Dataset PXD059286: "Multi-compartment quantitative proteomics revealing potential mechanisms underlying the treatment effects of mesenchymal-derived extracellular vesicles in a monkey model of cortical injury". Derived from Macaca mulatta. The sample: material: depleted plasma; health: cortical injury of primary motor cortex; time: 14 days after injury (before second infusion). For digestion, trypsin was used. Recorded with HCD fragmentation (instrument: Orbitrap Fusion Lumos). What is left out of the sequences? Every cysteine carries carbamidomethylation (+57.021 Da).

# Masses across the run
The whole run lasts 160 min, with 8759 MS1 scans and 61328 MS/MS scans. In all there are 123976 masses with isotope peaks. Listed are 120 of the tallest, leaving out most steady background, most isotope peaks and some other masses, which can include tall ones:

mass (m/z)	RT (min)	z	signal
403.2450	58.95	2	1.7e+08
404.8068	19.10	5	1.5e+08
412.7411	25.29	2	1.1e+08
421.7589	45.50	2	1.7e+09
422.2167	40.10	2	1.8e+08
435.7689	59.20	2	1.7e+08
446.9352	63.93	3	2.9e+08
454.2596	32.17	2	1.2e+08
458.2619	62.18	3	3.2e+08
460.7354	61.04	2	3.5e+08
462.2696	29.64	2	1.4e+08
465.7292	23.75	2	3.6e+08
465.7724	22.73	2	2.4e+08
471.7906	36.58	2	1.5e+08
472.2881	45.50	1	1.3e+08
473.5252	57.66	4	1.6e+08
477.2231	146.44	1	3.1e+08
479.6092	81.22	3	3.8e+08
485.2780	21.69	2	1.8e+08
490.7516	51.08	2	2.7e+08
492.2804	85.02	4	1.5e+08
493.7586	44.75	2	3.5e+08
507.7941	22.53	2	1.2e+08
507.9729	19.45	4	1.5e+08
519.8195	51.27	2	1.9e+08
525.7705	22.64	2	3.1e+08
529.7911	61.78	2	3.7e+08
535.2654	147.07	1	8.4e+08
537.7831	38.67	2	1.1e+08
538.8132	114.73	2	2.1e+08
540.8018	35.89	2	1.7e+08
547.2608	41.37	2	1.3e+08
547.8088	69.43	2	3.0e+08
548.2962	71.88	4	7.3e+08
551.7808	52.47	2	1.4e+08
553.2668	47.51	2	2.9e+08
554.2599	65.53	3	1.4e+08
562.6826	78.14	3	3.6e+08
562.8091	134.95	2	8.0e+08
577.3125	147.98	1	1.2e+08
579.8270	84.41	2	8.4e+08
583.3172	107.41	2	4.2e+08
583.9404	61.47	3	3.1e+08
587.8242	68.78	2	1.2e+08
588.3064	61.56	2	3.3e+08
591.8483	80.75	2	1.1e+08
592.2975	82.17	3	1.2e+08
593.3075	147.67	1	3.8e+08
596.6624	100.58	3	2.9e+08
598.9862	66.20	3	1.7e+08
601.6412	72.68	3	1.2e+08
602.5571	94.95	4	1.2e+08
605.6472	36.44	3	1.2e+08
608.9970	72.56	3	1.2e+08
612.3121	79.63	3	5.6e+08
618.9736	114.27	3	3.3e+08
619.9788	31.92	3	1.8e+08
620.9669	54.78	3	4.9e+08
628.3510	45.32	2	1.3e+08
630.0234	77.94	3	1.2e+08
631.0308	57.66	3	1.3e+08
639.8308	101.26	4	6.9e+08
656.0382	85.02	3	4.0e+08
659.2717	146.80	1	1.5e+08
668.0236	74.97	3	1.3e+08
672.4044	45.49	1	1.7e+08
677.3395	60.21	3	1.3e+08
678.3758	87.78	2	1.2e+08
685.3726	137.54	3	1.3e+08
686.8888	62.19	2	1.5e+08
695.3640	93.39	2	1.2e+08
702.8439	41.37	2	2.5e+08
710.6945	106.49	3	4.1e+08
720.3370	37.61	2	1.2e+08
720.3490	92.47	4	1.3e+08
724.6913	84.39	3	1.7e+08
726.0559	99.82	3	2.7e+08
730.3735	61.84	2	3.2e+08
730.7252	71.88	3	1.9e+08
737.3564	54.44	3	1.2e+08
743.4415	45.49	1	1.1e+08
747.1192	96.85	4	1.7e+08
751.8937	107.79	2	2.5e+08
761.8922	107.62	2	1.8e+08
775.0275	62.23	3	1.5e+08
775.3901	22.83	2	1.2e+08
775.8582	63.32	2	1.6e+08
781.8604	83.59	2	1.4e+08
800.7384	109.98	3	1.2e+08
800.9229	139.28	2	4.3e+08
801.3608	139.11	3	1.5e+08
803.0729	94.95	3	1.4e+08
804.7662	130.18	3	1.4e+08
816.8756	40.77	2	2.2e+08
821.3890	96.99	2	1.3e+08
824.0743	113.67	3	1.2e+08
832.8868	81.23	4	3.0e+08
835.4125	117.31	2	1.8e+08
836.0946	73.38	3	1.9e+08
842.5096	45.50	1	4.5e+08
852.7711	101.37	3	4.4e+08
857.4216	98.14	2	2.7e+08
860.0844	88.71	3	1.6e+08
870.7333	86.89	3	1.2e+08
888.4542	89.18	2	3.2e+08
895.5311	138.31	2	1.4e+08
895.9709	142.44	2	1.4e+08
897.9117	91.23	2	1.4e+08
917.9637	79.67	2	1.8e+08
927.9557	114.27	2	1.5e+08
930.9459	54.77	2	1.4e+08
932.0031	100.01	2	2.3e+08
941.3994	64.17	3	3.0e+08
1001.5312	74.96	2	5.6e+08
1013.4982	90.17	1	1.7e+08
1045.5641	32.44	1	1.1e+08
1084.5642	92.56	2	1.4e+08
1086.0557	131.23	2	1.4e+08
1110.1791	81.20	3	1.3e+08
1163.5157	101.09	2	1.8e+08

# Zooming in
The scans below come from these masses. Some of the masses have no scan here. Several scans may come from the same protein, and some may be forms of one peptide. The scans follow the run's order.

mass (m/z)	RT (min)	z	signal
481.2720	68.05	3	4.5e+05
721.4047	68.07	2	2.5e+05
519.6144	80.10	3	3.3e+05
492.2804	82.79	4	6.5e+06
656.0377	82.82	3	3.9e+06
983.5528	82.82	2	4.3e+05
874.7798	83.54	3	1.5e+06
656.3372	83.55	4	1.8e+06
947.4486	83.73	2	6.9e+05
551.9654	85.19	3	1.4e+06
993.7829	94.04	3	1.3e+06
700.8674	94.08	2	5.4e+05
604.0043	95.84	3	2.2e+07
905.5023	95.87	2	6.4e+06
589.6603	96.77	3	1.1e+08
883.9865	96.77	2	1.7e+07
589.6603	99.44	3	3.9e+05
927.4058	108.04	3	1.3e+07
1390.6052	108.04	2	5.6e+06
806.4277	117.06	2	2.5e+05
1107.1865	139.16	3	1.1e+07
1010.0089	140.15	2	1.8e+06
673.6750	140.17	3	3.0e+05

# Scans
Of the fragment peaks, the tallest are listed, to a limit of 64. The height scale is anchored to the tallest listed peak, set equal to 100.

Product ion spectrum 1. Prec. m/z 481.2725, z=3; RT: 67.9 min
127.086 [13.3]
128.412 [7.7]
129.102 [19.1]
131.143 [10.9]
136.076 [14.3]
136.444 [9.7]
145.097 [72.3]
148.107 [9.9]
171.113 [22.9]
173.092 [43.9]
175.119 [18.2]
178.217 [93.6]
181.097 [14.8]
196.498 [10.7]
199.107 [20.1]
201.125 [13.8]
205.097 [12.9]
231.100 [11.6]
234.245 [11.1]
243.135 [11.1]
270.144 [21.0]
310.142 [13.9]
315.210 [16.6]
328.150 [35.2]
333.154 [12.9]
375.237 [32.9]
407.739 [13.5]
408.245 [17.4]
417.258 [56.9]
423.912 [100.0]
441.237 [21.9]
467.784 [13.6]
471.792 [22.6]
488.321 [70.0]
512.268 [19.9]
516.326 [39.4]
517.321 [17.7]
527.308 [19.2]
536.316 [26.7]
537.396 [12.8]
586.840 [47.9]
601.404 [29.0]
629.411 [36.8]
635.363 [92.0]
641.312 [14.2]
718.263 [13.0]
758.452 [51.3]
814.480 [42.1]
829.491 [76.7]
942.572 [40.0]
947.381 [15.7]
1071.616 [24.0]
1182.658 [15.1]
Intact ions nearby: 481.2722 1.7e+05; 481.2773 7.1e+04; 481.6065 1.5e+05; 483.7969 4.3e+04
Ranking:
1) ATPTELAELVNKR - firm, 99%
Protein: Vitamin D-binding protein (GC, G7MT44)
Assignments: y1 +R = 175.12, y3 +NK = 417.26, y4 +V = 516.33, y5 +L = 629.41, y5(2+) = 315.21, y6 +E = 758.45, y7 +A = 829.49, y8 +L = 942.57, y8(2+) = 471.79, y9 +E = 1071.62, y9(2+) = 536.32, y10(2+) +T = 586.84, y11(2+) +P = 635.36, y11(3+) = 423.91, b2 +AT = 173.09, b3 +P = 270.14, y9-H2O(2+) = 527.31, a2 = 145.10, internal TP-CO = 171.11, internal TP-H2O = 181.10, internal TP = 199.11, internal TE = 231.10, internal EL = 243.14, internal PTE-H2O = 310.14, internal PTE = 328.15, internal PTEL = 441.24, internal PTELAE = 641.31

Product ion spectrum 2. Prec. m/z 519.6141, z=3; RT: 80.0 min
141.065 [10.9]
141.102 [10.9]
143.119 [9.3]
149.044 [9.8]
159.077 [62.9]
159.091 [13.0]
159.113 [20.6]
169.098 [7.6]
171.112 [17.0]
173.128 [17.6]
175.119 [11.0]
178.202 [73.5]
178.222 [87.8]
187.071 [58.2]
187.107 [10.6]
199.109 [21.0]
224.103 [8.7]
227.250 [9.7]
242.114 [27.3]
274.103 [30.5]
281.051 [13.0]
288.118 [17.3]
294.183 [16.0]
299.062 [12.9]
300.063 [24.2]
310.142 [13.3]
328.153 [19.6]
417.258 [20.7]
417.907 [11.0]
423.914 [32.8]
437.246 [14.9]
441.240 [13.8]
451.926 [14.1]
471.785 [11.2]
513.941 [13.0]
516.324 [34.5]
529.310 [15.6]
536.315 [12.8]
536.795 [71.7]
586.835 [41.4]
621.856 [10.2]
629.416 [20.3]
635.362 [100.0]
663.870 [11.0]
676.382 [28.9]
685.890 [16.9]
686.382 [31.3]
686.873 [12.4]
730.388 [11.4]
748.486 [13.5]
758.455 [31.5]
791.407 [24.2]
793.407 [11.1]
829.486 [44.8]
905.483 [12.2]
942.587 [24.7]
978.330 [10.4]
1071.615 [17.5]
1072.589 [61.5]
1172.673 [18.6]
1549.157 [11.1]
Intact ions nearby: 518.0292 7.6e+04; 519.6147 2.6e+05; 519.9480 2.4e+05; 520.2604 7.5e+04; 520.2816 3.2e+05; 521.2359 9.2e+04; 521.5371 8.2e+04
Against scan 1, the neutral mass is about 115.02 Da heavier. Shared peaks include scan 1's y7, y8, y8(2+), y9, y9(2+), y10(2+), y11(2+) and y11(3+). Shifted by that mass: scan 1's b2 to 288.12 (b3 here).
Ranking:
1) DATPTELAELVNKR - firm, 99%
Protein: Vitamin D-binding protein (GC, G7MT44)
Assignments: y1 +R = 175.12, y3 +NK = 417.26, y4 +V = 516.32, y5 +L = 629.42, y6 +E = 758.46, y7 +A = 829.49, y8 +L = 942.59, y8(2+) = 471.79, y9 +E = 1071.62, y9(2+) = 536.32, y10 +T = 1172.67, y10(2+) = 586.84, y11(2+) +P = 635.36, y11(3+) = 423.91, y12(2+) +T = 685.89, b2 +DA = 187.07, b3 +T = 288.12, a2 = 159.08, prec-NH3(3+) = 513.94, internal PTE-H2O = 310.14, internal PTE = 328.15

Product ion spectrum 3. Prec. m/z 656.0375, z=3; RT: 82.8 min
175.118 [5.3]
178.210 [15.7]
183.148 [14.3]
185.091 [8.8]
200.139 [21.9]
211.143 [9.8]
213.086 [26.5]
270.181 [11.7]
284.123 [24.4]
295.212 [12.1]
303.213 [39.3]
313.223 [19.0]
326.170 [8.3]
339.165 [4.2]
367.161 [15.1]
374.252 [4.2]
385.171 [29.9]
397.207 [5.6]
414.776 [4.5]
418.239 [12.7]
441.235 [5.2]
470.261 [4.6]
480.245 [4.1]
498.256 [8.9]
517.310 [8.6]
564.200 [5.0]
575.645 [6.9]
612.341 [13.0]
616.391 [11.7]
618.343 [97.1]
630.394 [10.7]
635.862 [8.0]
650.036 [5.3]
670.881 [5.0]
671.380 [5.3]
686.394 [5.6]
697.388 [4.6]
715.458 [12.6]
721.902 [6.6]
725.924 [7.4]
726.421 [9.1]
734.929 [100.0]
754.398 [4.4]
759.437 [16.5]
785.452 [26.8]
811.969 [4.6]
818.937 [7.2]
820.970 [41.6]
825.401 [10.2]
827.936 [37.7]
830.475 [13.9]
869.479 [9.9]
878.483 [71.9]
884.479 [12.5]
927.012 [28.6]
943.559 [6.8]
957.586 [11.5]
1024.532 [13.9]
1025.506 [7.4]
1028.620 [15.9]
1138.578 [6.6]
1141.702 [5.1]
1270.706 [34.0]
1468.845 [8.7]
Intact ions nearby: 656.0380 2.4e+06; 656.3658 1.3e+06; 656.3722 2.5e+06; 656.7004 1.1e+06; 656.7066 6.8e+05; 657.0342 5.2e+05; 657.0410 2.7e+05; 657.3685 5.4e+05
Ranking:
1) LPDATPTELAELVNKRAK - firm, 99%
Protein: Vitamin D-binding protein (GC, G7MT44)
Assignments: y3 +RAK = 374.25, y5 +NK = 616.39, y6 +V = 715.46, y7(2+) +L = 414.78, y8 +E = 957.59, y9 +A = 1028.62, y10 +L = 1141.70, y12(2+) +TE = 686.39, y13 +P = 1468.85, y13(2+) = 734.93, y14(2+) +T = 785.45, y15(2+) +A = 820.97, y16(2+) +D = 878.48, y17(2+) +P = 927.01, y17(3+) = 618.34, b2 +LP = 211.14, b3 +D = 326.17, b4 +A = 397.21, b5 +T = 498.26, b8 +PTE = 825.40, b11 +LAE = 1138.58, y2-H2O = 200.14, y13-H2O(2+) = 725.92, y13-NH3(2+) = 726.42, y15-H2O(2+) = 811.97, y16-H2O(2+) = 869.48, b5-H2O = 480.25, a2 = 183.15, a5 = 470.26, prec-H2O(3+) = 650.04, internal PD-CO = 185.09, internal PD = 213.09, internal PDA = 284.12, internal PDAT = 385.17, internal PTEL = 441.24

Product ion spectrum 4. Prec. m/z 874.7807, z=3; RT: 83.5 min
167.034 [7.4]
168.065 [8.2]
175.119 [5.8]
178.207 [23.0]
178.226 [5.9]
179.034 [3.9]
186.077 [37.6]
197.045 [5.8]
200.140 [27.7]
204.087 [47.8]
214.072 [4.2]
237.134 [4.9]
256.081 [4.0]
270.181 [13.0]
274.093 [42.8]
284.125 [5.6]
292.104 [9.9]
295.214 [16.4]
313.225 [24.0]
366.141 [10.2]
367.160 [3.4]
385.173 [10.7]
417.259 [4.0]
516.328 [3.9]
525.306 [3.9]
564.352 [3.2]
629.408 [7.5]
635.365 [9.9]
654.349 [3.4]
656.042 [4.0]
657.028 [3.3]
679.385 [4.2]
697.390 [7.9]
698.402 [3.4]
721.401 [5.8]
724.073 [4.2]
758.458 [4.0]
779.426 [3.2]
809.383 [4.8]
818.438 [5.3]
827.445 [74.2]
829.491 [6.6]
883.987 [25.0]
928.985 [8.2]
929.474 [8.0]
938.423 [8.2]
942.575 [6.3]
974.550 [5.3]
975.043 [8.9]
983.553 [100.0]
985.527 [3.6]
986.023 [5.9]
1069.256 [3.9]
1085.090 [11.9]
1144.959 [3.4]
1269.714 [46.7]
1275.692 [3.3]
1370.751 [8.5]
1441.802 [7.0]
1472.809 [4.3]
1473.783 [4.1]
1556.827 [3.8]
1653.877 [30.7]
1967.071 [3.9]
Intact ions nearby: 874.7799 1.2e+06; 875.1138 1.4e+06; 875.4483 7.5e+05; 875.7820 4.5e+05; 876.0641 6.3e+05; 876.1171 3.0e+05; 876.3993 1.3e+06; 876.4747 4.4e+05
Ranking:
1) AKLPDATPTELAELVNKR with O-linked sugar of composition HexNAc1Hex1NeuAc1 (+656.228 Da) (unlocalised) - good, 90%
Protein: Vitamin D-binding protein (GC, G7MT44)
Assignments: y1 +R = 175.12, y3 +NK = 417.26, y4 +V = 516.33, y5 +L = 629.41, y6 +E = 758.46, y7 +A = 829.49, y8 +L = 942.58, y11 +PTE = 1269.71, y11(2+) = 635.37, y12 +T = 1370.75, y13 +A = 1441.80, y13(2+) = 721.40, y14 +D = 1556.83, y15 +P = 1653.88, y15(2+) = 827.45, y16(2+) +L = 883.99, b2 +AK = 200.14, b3 +L = 313.23, b5 +PD = 525.31, b7 +AT = 697.39, y15-H2O(2+) = 818.44, b3-H2O = 295.21, b7-H2O = 679.39, HexNAc-2H2O oxonium = 168.07, HexNAc-H2O oxonium = 186.08, HexNAc oxonium = 204.09, NeuAc-H2O oxonium = 274.09, NeuAc oxonium = 292.10, HexHexNAc oxonium = 366.14, Y0(3+) = 656.04, Y0(2+) = 983.55, Y1(2+) = 1085.09, internal PDA = 284.13, internal PDAT = 385.17

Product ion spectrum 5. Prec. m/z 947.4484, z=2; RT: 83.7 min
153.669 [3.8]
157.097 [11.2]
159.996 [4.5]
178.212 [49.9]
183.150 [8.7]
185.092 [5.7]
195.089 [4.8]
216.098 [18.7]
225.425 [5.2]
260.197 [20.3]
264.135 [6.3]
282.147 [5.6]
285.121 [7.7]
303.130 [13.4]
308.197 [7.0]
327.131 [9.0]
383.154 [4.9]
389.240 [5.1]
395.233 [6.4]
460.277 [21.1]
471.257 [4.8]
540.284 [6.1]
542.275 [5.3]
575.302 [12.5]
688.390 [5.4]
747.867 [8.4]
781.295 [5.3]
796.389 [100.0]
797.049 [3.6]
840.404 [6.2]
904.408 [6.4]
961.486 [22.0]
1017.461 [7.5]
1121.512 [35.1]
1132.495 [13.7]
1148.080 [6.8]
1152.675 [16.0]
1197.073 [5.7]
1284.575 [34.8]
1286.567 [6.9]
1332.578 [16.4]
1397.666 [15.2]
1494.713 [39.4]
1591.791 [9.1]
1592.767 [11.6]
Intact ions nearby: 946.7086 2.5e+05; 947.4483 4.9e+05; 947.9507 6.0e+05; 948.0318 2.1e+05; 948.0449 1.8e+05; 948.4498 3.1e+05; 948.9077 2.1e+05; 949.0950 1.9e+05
Ranking:
1) TNSPPLYCGSEIDAELK - firm, 99%
Protein: Vitamin D-binding protein (GC, G7MT44)
Assignments: y2 +LK = 260.20, y3 +E = 389.24, y4 +A = 460.28, y5 +D = 575.30, y6 +I = 688.39, y9 +GSE = 961.49, y10 +C = 1121.51, y11 +Y = 1284.58, y12 +L = 1397.67, y13 +P = 1494.71, y13(2+) = 747.87, y14 +P = 1591.79, y14(2+) = 796.39, b2 +TN = 216.10, b3 +S = 303.13, b3-H2O = 285.12, b4-NH3 = 383.15, internal SP-CO = 157.10, internal SP = 185.09, internal SPP-H2O = 264.14, internal SPP = 282.15, internal PPL = 308.20

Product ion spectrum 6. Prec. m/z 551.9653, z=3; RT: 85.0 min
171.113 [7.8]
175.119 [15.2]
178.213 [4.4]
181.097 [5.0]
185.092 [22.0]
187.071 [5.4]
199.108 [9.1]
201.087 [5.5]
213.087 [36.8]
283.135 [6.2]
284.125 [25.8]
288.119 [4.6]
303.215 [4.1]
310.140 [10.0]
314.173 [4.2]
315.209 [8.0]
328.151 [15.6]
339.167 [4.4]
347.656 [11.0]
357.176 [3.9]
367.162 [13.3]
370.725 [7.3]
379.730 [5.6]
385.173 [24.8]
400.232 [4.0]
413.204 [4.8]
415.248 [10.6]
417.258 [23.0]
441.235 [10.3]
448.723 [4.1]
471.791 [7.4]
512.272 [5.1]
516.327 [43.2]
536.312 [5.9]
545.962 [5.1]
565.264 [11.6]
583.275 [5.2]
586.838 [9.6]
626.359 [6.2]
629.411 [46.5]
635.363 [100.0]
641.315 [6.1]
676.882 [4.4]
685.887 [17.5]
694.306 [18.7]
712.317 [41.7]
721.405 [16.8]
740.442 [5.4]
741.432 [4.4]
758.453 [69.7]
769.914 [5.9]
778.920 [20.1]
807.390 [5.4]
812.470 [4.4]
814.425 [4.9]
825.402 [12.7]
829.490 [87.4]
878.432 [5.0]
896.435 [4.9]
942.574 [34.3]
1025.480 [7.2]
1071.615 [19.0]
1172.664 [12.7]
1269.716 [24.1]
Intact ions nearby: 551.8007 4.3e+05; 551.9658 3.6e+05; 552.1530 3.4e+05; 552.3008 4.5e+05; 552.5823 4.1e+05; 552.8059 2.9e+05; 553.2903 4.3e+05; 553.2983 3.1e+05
Relative to scan 2, the neutral mass is about 97.05 Da heavier. Recurring here: scan 2's y8, y8(2+), y9, y9(2+), y10, y10(2+), y11(2+) and y12(2+). Moved by the same mass: that scan's b2 to 284.13 (b3 here), b3 to 385.17 (b4 here).
Ranking:
1) PDATPTELAELVNKR - firm, 99%
Protein: Vitamin D-binding protein (GC, G7MT44)
Assignments: y1 +R = 175.12, y2 +K = 303.22, y3 +N = 417.26, y4 +V = 516.33, y5 +L = 629.41, y5(2+) = 315.21, y6 +E = 758.45, y6(2+) = 379.73, y7 +A = 829.49, y7(2+) = 415.25, y8 +L = 942.57, y8(2+) = 471.79, y9 +E = 1071.62, y9(2+) = 536.31, y10 +T = 1172.66, y10(2+) = 586.84, y11 +P = 1269.72, y11(2+) = 635.36, y12(2+) +T = 685.89, y13(2+) +A = 721.41, y14(2+) +D = 778.92, b2 +PD = 213.09, b3 +A = 284.13, b4 +T = 385.17, b6 +PT = 583.28, b7 +E = 712.32, b8 +L = 825.40, b9 +A = 896.44, b10 +E = 1025.48, y3-NH3 = 400.23, y6-H2O = 740.44, y6-NH3 = 741.43, y6-H2O(2+) = 370.73, y7-NH3 = 812.47, y11-H2O(2+) = 626.36, y12-H2O(2+) = 676.88, y14-H2O(2+) = 769.91, b4-H2O = 367.16, b6-H2O = 565.26, b7-H2O = 694.31, b8-H2O = 807.39, b9-H2O = 878.43, a2 = 185.09, a4 = 357.18, prec-H2O(3+) = 545.96, internal TP-CO = 171.11, internal TP-H2O = 181.10, internal DA = 187.07, internal TP = 199.11, internal AE = 201.09, internal DAT = 288.12, internal PTE-H2O = 310.14, internal ELA = 314.17, internal PTE = 328.15, internal PTEL = 441.24, internal PTELA = 512.27, internal PTELAE = 641.32

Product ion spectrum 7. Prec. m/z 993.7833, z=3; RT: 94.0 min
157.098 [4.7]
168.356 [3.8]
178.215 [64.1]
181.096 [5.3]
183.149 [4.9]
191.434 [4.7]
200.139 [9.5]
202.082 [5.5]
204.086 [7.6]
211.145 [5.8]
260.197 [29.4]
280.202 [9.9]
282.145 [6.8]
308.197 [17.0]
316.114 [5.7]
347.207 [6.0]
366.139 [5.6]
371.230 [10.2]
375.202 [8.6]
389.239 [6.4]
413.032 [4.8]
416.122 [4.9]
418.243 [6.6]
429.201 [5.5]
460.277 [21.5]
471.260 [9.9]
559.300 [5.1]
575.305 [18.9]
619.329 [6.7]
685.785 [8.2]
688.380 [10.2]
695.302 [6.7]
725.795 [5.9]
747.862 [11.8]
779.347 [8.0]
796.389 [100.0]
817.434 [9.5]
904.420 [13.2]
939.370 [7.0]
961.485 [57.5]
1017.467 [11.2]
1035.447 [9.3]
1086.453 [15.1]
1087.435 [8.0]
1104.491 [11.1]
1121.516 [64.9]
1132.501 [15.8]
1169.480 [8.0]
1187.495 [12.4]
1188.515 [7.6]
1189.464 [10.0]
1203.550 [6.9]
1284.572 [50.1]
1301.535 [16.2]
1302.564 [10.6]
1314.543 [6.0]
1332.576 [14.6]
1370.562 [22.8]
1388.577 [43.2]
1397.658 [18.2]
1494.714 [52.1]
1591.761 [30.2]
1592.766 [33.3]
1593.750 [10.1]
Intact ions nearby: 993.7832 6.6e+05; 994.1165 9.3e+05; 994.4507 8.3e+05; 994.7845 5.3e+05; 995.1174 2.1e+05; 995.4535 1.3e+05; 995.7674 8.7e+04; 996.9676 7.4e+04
Against scan 5, this peptide measures about 1085.45 Da heavier. The peaks in common include scan 5's y9, y10, y11, y12, y13, y13(2+), y14 and y14(2+). Moved by the same mass: scan 5's b2 to 1301.54 (b11 here), b3 to 1388.58 (b12 here).
Ranking:
1) AKFASNCCFTNSPPLYCGSEIDAELK - firm, 99%
Protein: Vitamin D-binding protein (GC, G7MT44)
Assignments: y2 +LK = 260.20, y3 +E = 389.24, y4 +A = 460.28, y5 +D = 575.31, y6 +I = 688.38, y7 +E = 817.43, y9 +GS = 961.49, y10 +C = 1121.52, y11 +Y = 1284.57, y12 +L = 1397.66, y13 +P = 1494.71, y13(2+) = 747.86, y14 +P = 1591.76, y14(2+) = 796.39, b2 +AK = 200.14, b3 +F = 347.21, b4 +A = 418.24, b6 +SN = 619.33, b7 +C = 779.35, b8 +C = 939.37, b9 +F = 1086.45, b10 +T = 1187.50, b11 +N = 1301.54, b12 +S = 1388.58, y3-H2O = 371.23, y10-NH3 = 1104.49, b10-H2O = 1169.48, b12-H2O = 1370.56, b12-H2O(2+) = 685.79, internal PL-CO = 183.15, internal SN = 202.08, internal PL = 211.15, internal SPP = 282.15, internal PPL = 308.20, internal DAE = 316.11, internal PPLY = 471.26, y14 13C = 1592.77

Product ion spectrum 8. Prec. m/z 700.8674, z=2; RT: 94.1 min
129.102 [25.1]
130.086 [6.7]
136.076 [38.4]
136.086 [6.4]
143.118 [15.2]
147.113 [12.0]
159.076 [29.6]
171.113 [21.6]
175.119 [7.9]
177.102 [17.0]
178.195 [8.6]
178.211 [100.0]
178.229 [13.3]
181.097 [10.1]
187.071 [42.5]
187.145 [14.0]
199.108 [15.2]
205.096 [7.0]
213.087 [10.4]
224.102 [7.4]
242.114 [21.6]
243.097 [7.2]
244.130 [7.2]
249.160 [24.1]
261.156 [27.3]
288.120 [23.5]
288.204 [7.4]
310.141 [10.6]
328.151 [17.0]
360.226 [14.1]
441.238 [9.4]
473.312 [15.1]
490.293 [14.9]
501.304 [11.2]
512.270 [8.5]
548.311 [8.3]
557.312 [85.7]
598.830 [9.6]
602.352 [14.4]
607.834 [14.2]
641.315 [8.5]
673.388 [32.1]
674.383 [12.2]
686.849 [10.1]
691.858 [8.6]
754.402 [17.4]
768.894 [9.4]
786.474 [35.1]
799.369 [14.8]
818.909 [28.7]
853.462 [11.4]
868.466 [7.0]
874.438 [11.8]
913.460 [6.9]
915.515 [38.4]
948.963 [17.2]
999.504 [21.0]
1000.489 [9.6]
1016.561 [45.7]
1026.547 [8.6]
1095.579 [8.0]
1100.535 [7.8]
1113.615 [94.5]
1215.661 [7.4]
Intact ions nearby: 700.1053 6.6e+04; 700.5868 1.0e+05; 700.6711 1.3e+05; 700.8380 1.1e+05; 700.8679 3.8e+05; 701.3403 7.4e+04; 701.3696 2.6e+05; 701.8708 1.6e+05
Compared with scan 2, the neutral mass is about 156.10 Da lighter. The peaks in common include that scan's b2 and b3. Shifted by that mass: scan 2's y3 to 261.16 (y2 here), y4 to 360.23 (y3 here), y5 to 473.31 (y4 here), y6 to 602.35 (y5 here), y7 to 673.39 (y6 here).
Ranking:
1) DATPTELAELVNK - firm, 99%
Protein: Vitamin D-binding protein (GC, G7MT44)
Assignments: y1 +K = 147.11, y2 +N = 261.16, y3 +V = 360.23, y4 +L = 473.31, y5 +E = 602.35, y6 +A = 673.39, y7 +L = 786.47, y8 +E = 915.52, y9 +T = 1016.56, y10 +P = 1113.62, y10(2+) = 557.31, y11(2+) +T = 607.83, b2 +DA = 187.07, b3 +T = 288.12, y1-H2O = 129.10, y1-NH3 = 130.09, y2-NH3 = 244.13, y10-H2O(2+) = 548.31, y11-H2O(2+) = 598.83, a2 = 159.08, prec-H2O(2+) = 691.86, internal TP-CO = 171.11, internal TP-H2O = 181.10, internal TP = 199.11, internal PTE-H2O = 310.14, internal PTE = 328.15, internal PTEL = 441.24, internal PTELA = 512.27, internal PTELAE = 641.32

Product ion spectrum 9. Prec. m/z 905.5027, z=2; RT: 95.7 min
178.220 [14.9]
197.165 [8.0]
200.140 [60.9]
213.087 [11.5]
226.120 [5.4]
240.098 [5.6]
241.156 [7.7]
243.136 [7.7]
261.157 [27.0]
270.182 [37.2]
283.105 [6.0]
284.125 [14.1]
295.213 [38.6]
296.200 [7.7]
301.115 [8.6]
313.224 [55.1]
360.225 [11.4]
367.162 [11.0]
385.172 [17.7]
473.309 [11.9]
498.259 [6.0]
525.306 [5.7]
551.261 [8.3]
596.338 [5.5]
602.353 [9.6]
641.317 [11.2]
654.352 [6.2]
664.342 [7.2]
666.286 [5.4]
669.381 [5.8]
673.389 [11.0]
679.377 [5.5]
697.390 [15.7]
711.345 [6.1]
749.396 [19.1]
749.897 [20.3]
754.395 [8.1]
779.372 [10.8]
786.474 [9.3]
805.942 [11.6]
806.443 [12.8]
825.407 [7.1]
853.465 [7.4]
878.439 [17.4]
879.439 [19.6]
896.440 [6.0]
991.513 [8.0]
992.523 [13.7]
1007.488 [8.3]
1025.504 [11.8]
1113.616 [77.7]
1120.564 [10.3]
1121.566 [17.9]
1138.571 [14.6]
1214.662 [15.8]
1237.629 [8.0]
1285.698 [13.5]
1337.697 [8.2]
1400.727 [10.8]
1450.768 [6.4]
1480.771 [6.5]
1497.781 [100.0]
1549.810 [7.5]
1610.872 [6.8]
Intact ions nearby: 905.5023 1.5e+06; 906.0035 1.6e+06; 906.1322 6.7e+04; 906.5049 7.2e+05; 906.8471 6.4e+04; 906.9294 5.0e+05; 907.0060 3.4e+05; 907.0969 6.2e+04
Against scan 8, this peptide measures about 409.27 Da heavier. The peaks in common include that scan's y2, y3, y4, y5, y6, y7 and y10. Moved by the same mass: scan 8's b2 to 596.34 (b6 here), b3 to 697.39 (b7 here).
Ranking:
1) AKLPDATPTELAELVNK - firm, 99%
Protein: Vitamin D-binding protein (GC, G7MT44)
Assignments: y2 +NK = 261.16, y3 +V = 360.23, y4 +L = 473.31, y5 +E = 602.35, y6 +A = 673.39, y7 +L = 786.47, y10 +PTE = 1113.62, y11 +T = 1214.66, y12 +A = 1285.70, y13 +D = 1400.73, y14 +P = 1497.78, y14(2+) = 749.40, y15 +L = 1610.87, y15(2+) = 805.94, b2 +AK = 200.14, b3 +L = 313.22, b5 +PD = 525.31, b6 +A = 596.34, b7 +T = 697.39, b13 = 1337.70, b14 +L = 1450.77, y14-NH3 = 1480.77, b3-H2O = 295.21, b3-NH3 = 296.20, b7-H2O = 679.38, internal PD = 213.09, internal EL = 243.14, internal PDA = 284.13, internal PDAT = 385.17, internal PTELAE = 641.32, y14(2+) 13C = 749.90, y15(2+) 13C = 806.44

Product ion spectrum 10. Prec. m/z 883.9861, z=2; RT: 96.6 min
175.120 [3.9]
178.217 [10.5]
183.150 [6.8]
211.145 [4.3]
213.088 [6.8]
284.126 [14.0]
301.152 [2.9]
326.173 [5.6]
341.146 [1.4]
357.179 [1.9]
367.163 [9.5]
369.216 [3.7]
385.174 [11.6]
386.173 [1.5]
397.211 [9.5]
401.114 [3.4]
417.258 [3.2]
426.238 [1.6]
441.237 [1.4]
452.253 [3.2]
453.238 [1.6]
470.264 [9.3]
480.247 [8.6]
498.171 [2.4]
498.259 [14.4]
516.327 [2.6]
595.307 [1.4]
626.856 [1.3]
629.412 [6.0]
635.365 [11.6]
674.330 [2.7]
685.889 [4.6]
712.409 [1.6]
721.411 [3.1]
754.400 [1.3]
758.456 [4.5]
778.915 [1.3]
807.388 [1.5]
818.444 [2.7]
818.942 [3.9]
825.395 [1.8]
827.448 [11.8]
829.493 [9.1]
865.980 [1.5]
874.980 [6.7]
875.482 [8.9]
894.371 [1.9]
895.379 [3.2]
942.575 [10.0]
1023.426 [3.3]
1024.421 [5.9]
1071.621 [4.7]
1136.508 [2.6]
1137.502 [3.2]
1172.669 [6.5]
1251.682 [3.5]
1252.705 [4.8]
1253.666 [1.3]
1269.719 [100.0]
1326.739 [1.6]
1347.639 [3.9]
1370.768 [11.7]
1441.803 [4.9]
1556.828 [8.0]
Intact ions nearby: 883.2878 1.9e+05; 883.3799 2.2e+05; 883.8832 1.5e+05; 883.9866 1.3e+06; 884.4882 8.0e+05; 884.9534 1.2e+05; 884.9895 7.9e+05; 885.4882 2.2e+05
Relative to scan 6, this peptide measures about 113.08 Da heavier. Recurring here: that scan's y8, y9, y10, y11, y11(2+), y12(2+), y13(2+) and y14(2+). Shifted by that mass: that scan's b2 to 326.17 (b3 here), b3 to 397.21 (b4 here), b4 to 498.26 (b5 here), b7 to 825.40 (b8 here).
Ranking:
1) LPDATPTELAELVNKR - firm, 99%
Protein: Vitamin D-binding protein (GC, G7MT44)
Assignments: y1 +R = 175.12, y3 +NK = 417.26, y4 +V = 516.33, y5 +L = 629.41, y6 +E = 758.46, y7 +A = 829.49, y8 +L = 942.58, y9 +E = 1071.62, y10 +T = 1172.67, y11 +P = 1269.72, y11(2+) = 635.37, y12 +T = 1370.77, y12(2+) = 685.89, y13 +A = 1441.80, y13(2+) = 721.41, y14 +D = 1556.83, y14(2+) = 778.92, y15(2+) +P = 827.45, b2 +LP = 211.15, b3 +D = 326.17, b4 +A = 397.21, b5 +T = 498.26, b6 +P = 595.31, b8 +TE = 825.40, y11-NH3 = 1252.71, y11-NH3(2+) = 626.86, y13-H2O(2+) = 712.41, y15-H2O(2+) = 818.44, y15-NH3(2+) = 818.94, b5-H2O = 480.25, b8-H2O = 807.39, a2 = 183.15, a4 = 369.22, a5 = 470.26, prec-H2O(2+) = 874.98, prec-NH3(2+) = 875.48, internal PD = 213.09, internal PDA = 284.13, internal PDAT = 385.17, internal PTEL = 441.24

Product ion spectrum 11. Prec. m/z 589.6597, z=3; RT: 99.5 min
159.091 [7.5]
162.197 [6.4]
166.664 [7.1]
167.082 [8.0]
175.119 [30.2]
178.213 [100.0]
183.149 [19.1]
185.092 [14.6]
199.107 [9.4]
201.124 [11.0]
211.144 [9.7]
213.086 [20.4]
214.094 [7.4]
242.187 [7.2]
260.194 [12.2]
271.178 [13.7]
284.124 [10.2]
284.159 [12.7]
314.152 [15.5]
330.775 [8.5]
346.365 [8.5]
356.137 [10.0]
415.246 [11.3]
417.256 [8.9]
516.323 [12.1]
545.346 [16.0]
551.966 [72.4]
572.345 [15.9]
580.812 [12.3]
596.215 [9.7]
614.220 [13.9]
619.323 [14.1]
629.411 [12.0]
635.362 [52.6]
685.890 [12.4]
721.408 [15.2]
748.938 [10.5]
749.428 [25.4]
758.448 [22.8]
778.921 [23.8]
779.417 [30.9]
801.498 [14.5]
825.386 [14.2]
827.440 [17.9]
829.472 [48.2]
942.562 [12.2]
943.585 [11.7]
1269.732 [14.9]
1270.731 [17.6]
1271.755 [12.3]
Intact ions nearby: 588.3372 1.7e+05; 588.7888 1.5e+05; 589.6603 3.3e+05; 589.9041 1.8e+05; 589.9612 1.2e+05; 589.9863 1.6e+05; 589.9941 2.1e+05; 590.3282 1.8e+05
The same neutral mass as scan 10, at another charge, but 3 min later. Shared peaks include that scan's y6, y8, y11, y11(2+), y12(2+), y13(2+), y14(2+) and y15(2+).
Ranking:
1) LPDATPTELAELVNKR - firm, 99%
Protein: Vitamin D-binding protein (GC, G7MT44)
Assignments: y1 +R = 175.12, y3 +NK = 417.26, y4 +V = 516.32, y5 +L = 629.41, y6 +E = 758.45, y7(2+) +A = 415.25, y8 +L = 942.56, y11 +PTE = 1269.73, y11(2+) = 635.36, y12(2+) +T = 685.89, y13(2+) +A = 721.41, y14(2+) +D = 778.92, y15(2+) +P = 827.44, y15(3+) = 551.97, b2 +LP = 211.14, b8 = 825.39, a2 = 183.15, internal PDA = 284.12, y14(2+) 13C = 779.42, y11 13C = 1270.73

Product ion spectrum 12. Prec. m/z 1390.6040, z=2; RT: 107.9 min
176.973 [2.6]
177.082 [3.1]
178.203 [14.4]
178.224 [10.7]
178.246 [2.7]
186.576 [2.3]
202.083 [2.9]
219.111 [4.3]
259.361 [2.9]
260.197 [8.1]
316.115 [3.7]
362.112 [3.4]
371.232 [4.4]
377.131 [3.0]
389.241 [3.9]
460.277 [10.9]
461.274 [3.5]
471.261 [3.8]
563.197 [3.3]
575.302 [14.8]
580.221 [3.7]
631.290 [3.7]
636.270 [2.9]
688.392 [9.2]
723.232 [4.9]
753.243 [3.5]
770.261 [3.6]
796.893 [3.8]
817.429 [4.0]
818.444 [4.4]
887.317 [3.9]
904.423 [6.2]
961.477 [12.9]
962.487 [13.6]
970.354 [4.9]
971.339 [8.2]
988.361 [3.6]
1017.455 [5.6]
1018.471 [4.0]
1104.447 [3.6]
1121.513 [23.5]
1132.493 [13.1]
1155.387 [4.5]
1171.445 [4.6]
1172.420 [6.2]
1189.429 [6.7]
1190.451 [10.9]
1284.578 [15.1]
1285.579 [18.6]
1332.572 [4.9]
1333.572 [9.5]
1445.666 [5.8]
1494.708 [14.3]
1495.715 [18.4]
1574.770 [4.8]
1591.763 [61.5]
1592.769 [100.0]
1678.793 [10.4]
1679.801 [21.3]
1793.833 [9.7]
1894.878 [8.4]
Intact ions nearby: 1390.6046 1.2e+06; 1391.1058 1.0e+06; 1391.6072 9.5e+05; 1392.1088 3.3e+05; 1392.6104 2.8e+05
Against scan 7, the neutral mass is about 199.13 Da lighter. Recurring here: that scan's y5, y6, y7, y9, y10, y11, y13 and y14. Moved by the same mass: scan 7's b4 to 219.11 (b2 here), b7 to 580.22 (b5 here), b9 to 887.32 (b7 here), b10 to 988.36 (b8 here), b12 to 1189.43 (b10 here).
Ranking:
1) FASNCCFTNSPPLYCGSEIDAELK - firm, 99%
Protein: Vitamin D-binding protein (GC, G7MT44)
Assignments: y2 +LK = 260.20, y3 +E = 389.24, y4 +A = 460.28, y5 +D = 575.30, y6 +I = 688.39, y7 +E = 817.43, y9 +GS = 961.48, y10 +C = 1121.51, y11 +Y = 1284.58, y13 +PL = 1494.71, y14 +P = 1591.76, y15 +S = 1678.79, b2 +FA = 219.11, b5 +SNC = 580.22, b7 +CF = 887.32, b8 +T = 988.36, b10 +NS = 1189.43, y3-H2O = 371.23, b5-NH3 = 563.20, b6-NH3 = 723.23, b8-H2O = 970.35, b8-NH3 = 971.34, b10-H2O = 1171.45, b10-NH3 = 1172.42, internal SN = 202.08, internal DAE = 316.12, internal SNC = 362.11, internal PPLY = 471.26, internal PPLYC = 631.29, y9 13C = 962.49, y11 13C = 1285.58, y13 13C = 1495.72, y14 13C = 1592.77

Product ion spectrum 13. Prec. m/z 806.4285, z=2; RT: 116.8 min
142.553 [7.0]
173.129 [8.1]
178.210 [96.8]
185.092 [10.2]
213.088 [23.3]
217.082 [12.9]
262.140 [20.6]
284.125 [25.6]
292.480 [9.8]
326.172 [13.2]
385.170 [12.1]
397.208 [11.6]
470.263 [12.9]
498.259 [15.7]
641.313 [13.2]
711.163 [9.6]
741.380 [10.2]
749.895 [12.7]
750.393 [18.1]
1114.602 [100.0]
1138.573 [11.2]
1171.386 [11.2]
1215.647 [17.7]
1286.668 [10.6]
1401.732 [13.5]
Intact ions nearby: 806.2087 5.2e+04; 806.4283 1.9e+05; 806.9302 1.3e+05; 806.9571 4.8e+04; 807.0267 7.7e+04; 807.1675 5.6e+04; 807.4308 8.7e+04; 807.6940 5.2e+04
Relative to scan 11, the neutral mass is about 155.11 Da lighter. Shifted by that mass, divided by the ion's charge: scan 11's y3 to 262.14 (y2 here), y11 to 1114.60 (y10 here), y15(2+) to 749.90 (y14(2+) here).
Ranking:
1) LPDATPTELAELVN[Deamidated]K - firm, 98%
Protein: Vitamin D-binding protein (GC, G7MT44)
Assignments: y2 +N[Deamidated]K = 262.14, y10 = 1114.60, y11 +T = 1215.65, y12 +A = 1286.67, y13 +D = 1401.73, y14(2+) +P = 749.90, b3 +LPD = 326.17, b4 +A = 397.21, b5 +T = 498.26, b11 = 1138.57, y14-NH3(2+) = 741.38, a5 = 470.26, internal PD-CO = 185.09, internal PD = 213.09, internal PDA = 284.13, internal PDAT = 385.17, internal PTELAE = 641.31, y14(2+) 13C = 750.39

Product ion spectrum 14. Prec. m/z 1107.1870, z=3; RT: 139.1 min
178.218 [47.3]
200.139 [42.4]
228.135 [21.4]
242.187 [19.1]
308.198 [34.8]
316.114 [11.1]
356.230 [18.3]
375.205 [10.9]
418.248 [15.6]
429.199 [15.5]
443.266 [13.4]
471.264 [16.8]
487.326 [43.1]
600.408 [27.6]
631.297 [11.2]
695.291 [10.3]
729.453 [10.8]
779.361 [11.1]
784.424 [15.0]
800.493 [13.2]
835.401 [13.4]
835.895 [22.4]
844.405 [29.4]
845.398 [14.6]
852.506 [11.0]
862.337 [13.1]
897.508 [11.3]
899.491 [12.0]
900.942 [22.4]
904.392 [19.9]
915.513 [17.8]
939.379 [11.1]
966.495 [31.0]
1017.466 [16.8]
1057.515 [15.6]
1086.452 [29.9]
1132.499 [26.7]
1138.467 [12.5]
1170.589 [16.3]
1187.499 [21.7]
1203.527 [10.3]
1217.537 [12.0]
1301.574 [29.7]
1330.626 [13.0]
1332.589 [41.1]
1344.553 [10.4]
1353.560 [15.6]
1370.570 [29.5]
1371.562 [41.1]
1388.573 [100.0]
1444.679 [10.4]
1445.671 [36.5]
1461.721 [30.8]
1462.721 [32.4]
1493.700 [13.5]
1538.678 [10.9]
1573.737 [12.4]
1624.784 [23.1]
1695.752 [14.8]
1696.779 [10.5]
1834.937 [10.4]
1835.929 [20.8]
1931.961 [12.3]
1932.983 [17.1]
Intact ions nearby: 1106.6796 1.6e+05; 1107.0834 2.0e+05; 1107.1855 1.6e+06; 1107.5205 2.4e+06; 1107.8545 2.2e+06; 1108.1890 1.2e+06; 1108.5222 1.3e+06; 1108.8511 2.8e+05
Relative to scan 7, the neutral mass is about 340.21 Da heavier. Shared peaks include scan 7's b2, b4, b7, b8, b9, b10 and b12. Shifted by that mass: scan 7's y2 to 600.41 (y5 here), y3 to 729.45 (y6 here), y4 to 800.49 (y7 here), y5 to 915.51 (y8 here), y10 to 1461.72 (y13 here).
Ranking:
1) AKFASNCCFTNSPPLYCGSEIDAELKNIL - firm, 99%
Protein: Vitamin D-binding protein (GC, G7MT44)
Assignments: y4 = 487.33, y5 +L = 600.41, y6 +E = 729.45, y7 +A = 800.49, y8 +D = 915.51, y13 = 1461.72, y14 +Y = 1624.78, y16 +PL = 1834.94, y17 +P = 1931.96, y17(2+) = 966.50, b2 +AK = 200.14, b4 +FA = 418.25, b7 +SNC = 779.36, b8 +C = 939.38, b9 +F = 1086.45, b10 +T = 1187.50, b12 +NS = 1388.57, b15 +PPL = 1695.75, y6-H2O(2+) = 356.23, y8-H2O = 897.51, y13-NH3 = 1444.68, b12-H2O = 1370.57, b12-NH3 = 1371.56, internal NI = 228.14, internal LK = 242.19, internal PPL = 308.20, internal DAE = 316.11, internal EIDA = 429.20, internal PPLY = 471.26, y13 13C = 1462.72, y16 13C = 1835.93

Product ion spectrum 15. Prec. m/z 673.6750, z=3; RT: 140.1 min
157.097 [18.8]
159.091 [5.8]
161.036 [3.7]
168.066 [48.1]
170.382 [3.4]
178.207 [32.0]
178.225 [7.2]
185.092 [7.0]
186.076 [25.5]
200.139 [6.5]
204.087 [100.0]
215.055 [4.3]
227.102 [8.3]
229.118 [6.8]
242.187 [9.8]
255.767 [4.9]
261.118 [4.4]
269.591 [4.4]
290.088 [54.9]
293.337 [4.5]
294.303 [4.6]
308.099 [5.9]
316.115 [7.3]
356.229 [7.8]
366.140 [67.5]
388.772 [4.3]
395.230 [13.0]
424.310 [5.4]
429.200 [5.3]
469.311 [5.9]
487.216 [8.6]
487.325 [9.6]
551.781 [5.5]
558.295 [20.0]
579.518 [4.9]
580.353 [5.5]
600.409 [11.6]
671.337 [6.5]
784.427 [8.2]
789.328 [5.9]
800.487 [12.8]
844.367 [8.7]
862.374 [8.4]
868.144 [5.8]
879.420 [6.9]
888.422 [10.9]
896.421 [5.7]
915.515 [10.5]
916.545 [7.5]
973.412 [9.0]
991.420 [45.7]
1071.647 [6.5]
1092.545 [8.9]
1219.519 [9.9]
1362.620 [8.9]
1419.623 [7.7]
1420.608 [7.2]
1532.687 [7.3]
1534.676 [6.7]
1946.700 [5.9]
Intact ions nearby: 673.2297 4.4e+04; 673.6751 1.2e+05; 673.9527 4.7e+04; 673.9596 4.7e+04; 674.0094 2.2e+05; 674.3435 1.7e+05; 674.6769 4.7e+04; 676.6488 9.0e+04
Relative to scan 14, this peptide measures about 1300.54 Da lighter. The peaks in common include that scan's y4, y5, y7 and y8.
Ranking:
1) SPPLYCGSEIDAELKNIL - firm, 98%
Protein: Vitamin D-binding protein (GC, G7MT44)
Assignments: y4 = 487.33, y5 +L = 600.41, y7 +AE = 800.49, y8 +D = 915.52, b2 +SP = 185.09, b4 +PL = 395.23, b5 +Y = 558.30, b8 +CGS = 862.37, b9 +E = 991.42, b11 +ID = 1219.52, b13 +AE = 1419.62, b14 +L = 1532.69, y4-H2O = 469.31, y6-H2O(2+) = 356.23, b8-H2O = 844.37, b9-H2O = 973.41, a2 = 157.10, internal DAE = 316.12, internal EIDA = 429.20

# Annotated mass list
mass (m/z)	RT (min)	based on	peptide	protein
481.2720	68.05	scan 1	ATPTELAELVNKR	Vitamin D-binding protein (G7MT44)
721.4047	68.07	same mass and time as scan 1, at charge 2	ATPTELAELVNKR	Vitamin D-binding protein (G7MT44)
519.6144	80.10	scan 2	DATPTELAELVNKR	Vitamin D-binding protein (G7MT44)
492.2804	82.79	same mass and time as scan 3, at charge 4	LPDATPTELAELVNKRAK	Vitamin D-binding protein (G7MT44)
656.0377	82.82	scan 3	LPDATPTELAELVNKRAK	Vitamin D-binding protein (G7MT44)
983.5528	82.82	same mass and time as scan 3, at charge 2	LPDATPTELAELVNKRAK	Vitamin D-binding protein (G7MT44)
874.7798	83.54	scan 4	AKLPDATPTELAELVNKR with O-linked sugar of composition HexNAc1Hex1NeuAc1 (+656.228 Da) (unlocalised)	Vitamin D-binding protein (G7MT44)
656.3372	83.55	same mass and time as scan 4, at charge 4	AKLPDATPTELAELVNKR + O-linked sugar of composition HexNAc1Hex1NeuAc1 (+656.228 Da) (site open)	Vitamin D-binding protein (G7MT44)
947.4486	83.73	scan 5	TNSPPLYCGSEIDAELK	Vitamin D-binding protein (G7MT44)
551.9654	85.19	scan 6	PDATPTELAELVNKR	Vitamin D-binding protein (G7MT44)
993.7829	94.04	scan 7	AKFASNCCFTNSPPLYCGSEIDAELK	Vitamin D-binding protein (G7MT44)
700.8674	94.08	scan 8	DATPTELAELVNK	Vitamin D-binding protein (G7MT44)
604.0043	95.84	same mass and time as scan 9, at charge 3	AKLPDATPTELAELVNK	Vitamin D-binding protein (G7MT44)
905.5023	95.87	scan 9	AKLPDATPTELAELVNK	Vitamin D-binding protein (G7MT44)
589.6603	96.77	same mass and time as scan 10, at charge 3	LPDATPTELAELVNKR	Vitamin D-binding protein (G7MT44)
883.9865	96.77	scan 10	LPDATPTELAELVNKR	Vitamin D-binding protein (G7MT44)
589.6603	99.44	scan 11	LPDATPTELAELVNKR	Vitamin D-binding protein (G7MT44)
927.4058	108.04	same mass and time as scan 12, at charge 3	FASNCCFTNSPPLYCGSEIDAELK	Vitamin D-binding protein (G7MT44)
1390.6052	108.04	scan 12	FASNCCFTNSPPLYCGSEIDAELK	Vitamin D-binding protein (G7MT44)
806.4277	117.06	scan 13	LPDATPTELAELVN[Deamidated]K	Vitamin D-binding protein (G7MT44)
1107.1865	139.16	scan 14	AKFASNCCFTNSPPLYCGSEIDAELKNIL	Vitamin D-binding protein (G7MT44)
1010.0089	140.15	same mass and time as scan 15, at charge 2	SPPLYCGSEIDAELKNIL	Vitamin D-binding protein (G7MT44)
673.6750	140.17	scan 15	SPPLYCGSEIDAELKNIL	Vitamin D-binding protein (G7MT44)

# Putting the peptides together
- Scans 1, 2, 3, 4, 5, 6, 7, 8, 9, 10, 11, 12, 13, 14 and 15: 14 peptides of Vitamin D-binding protein (GC, G7MT44). These scans cover residues 444-490 of its 490 residues.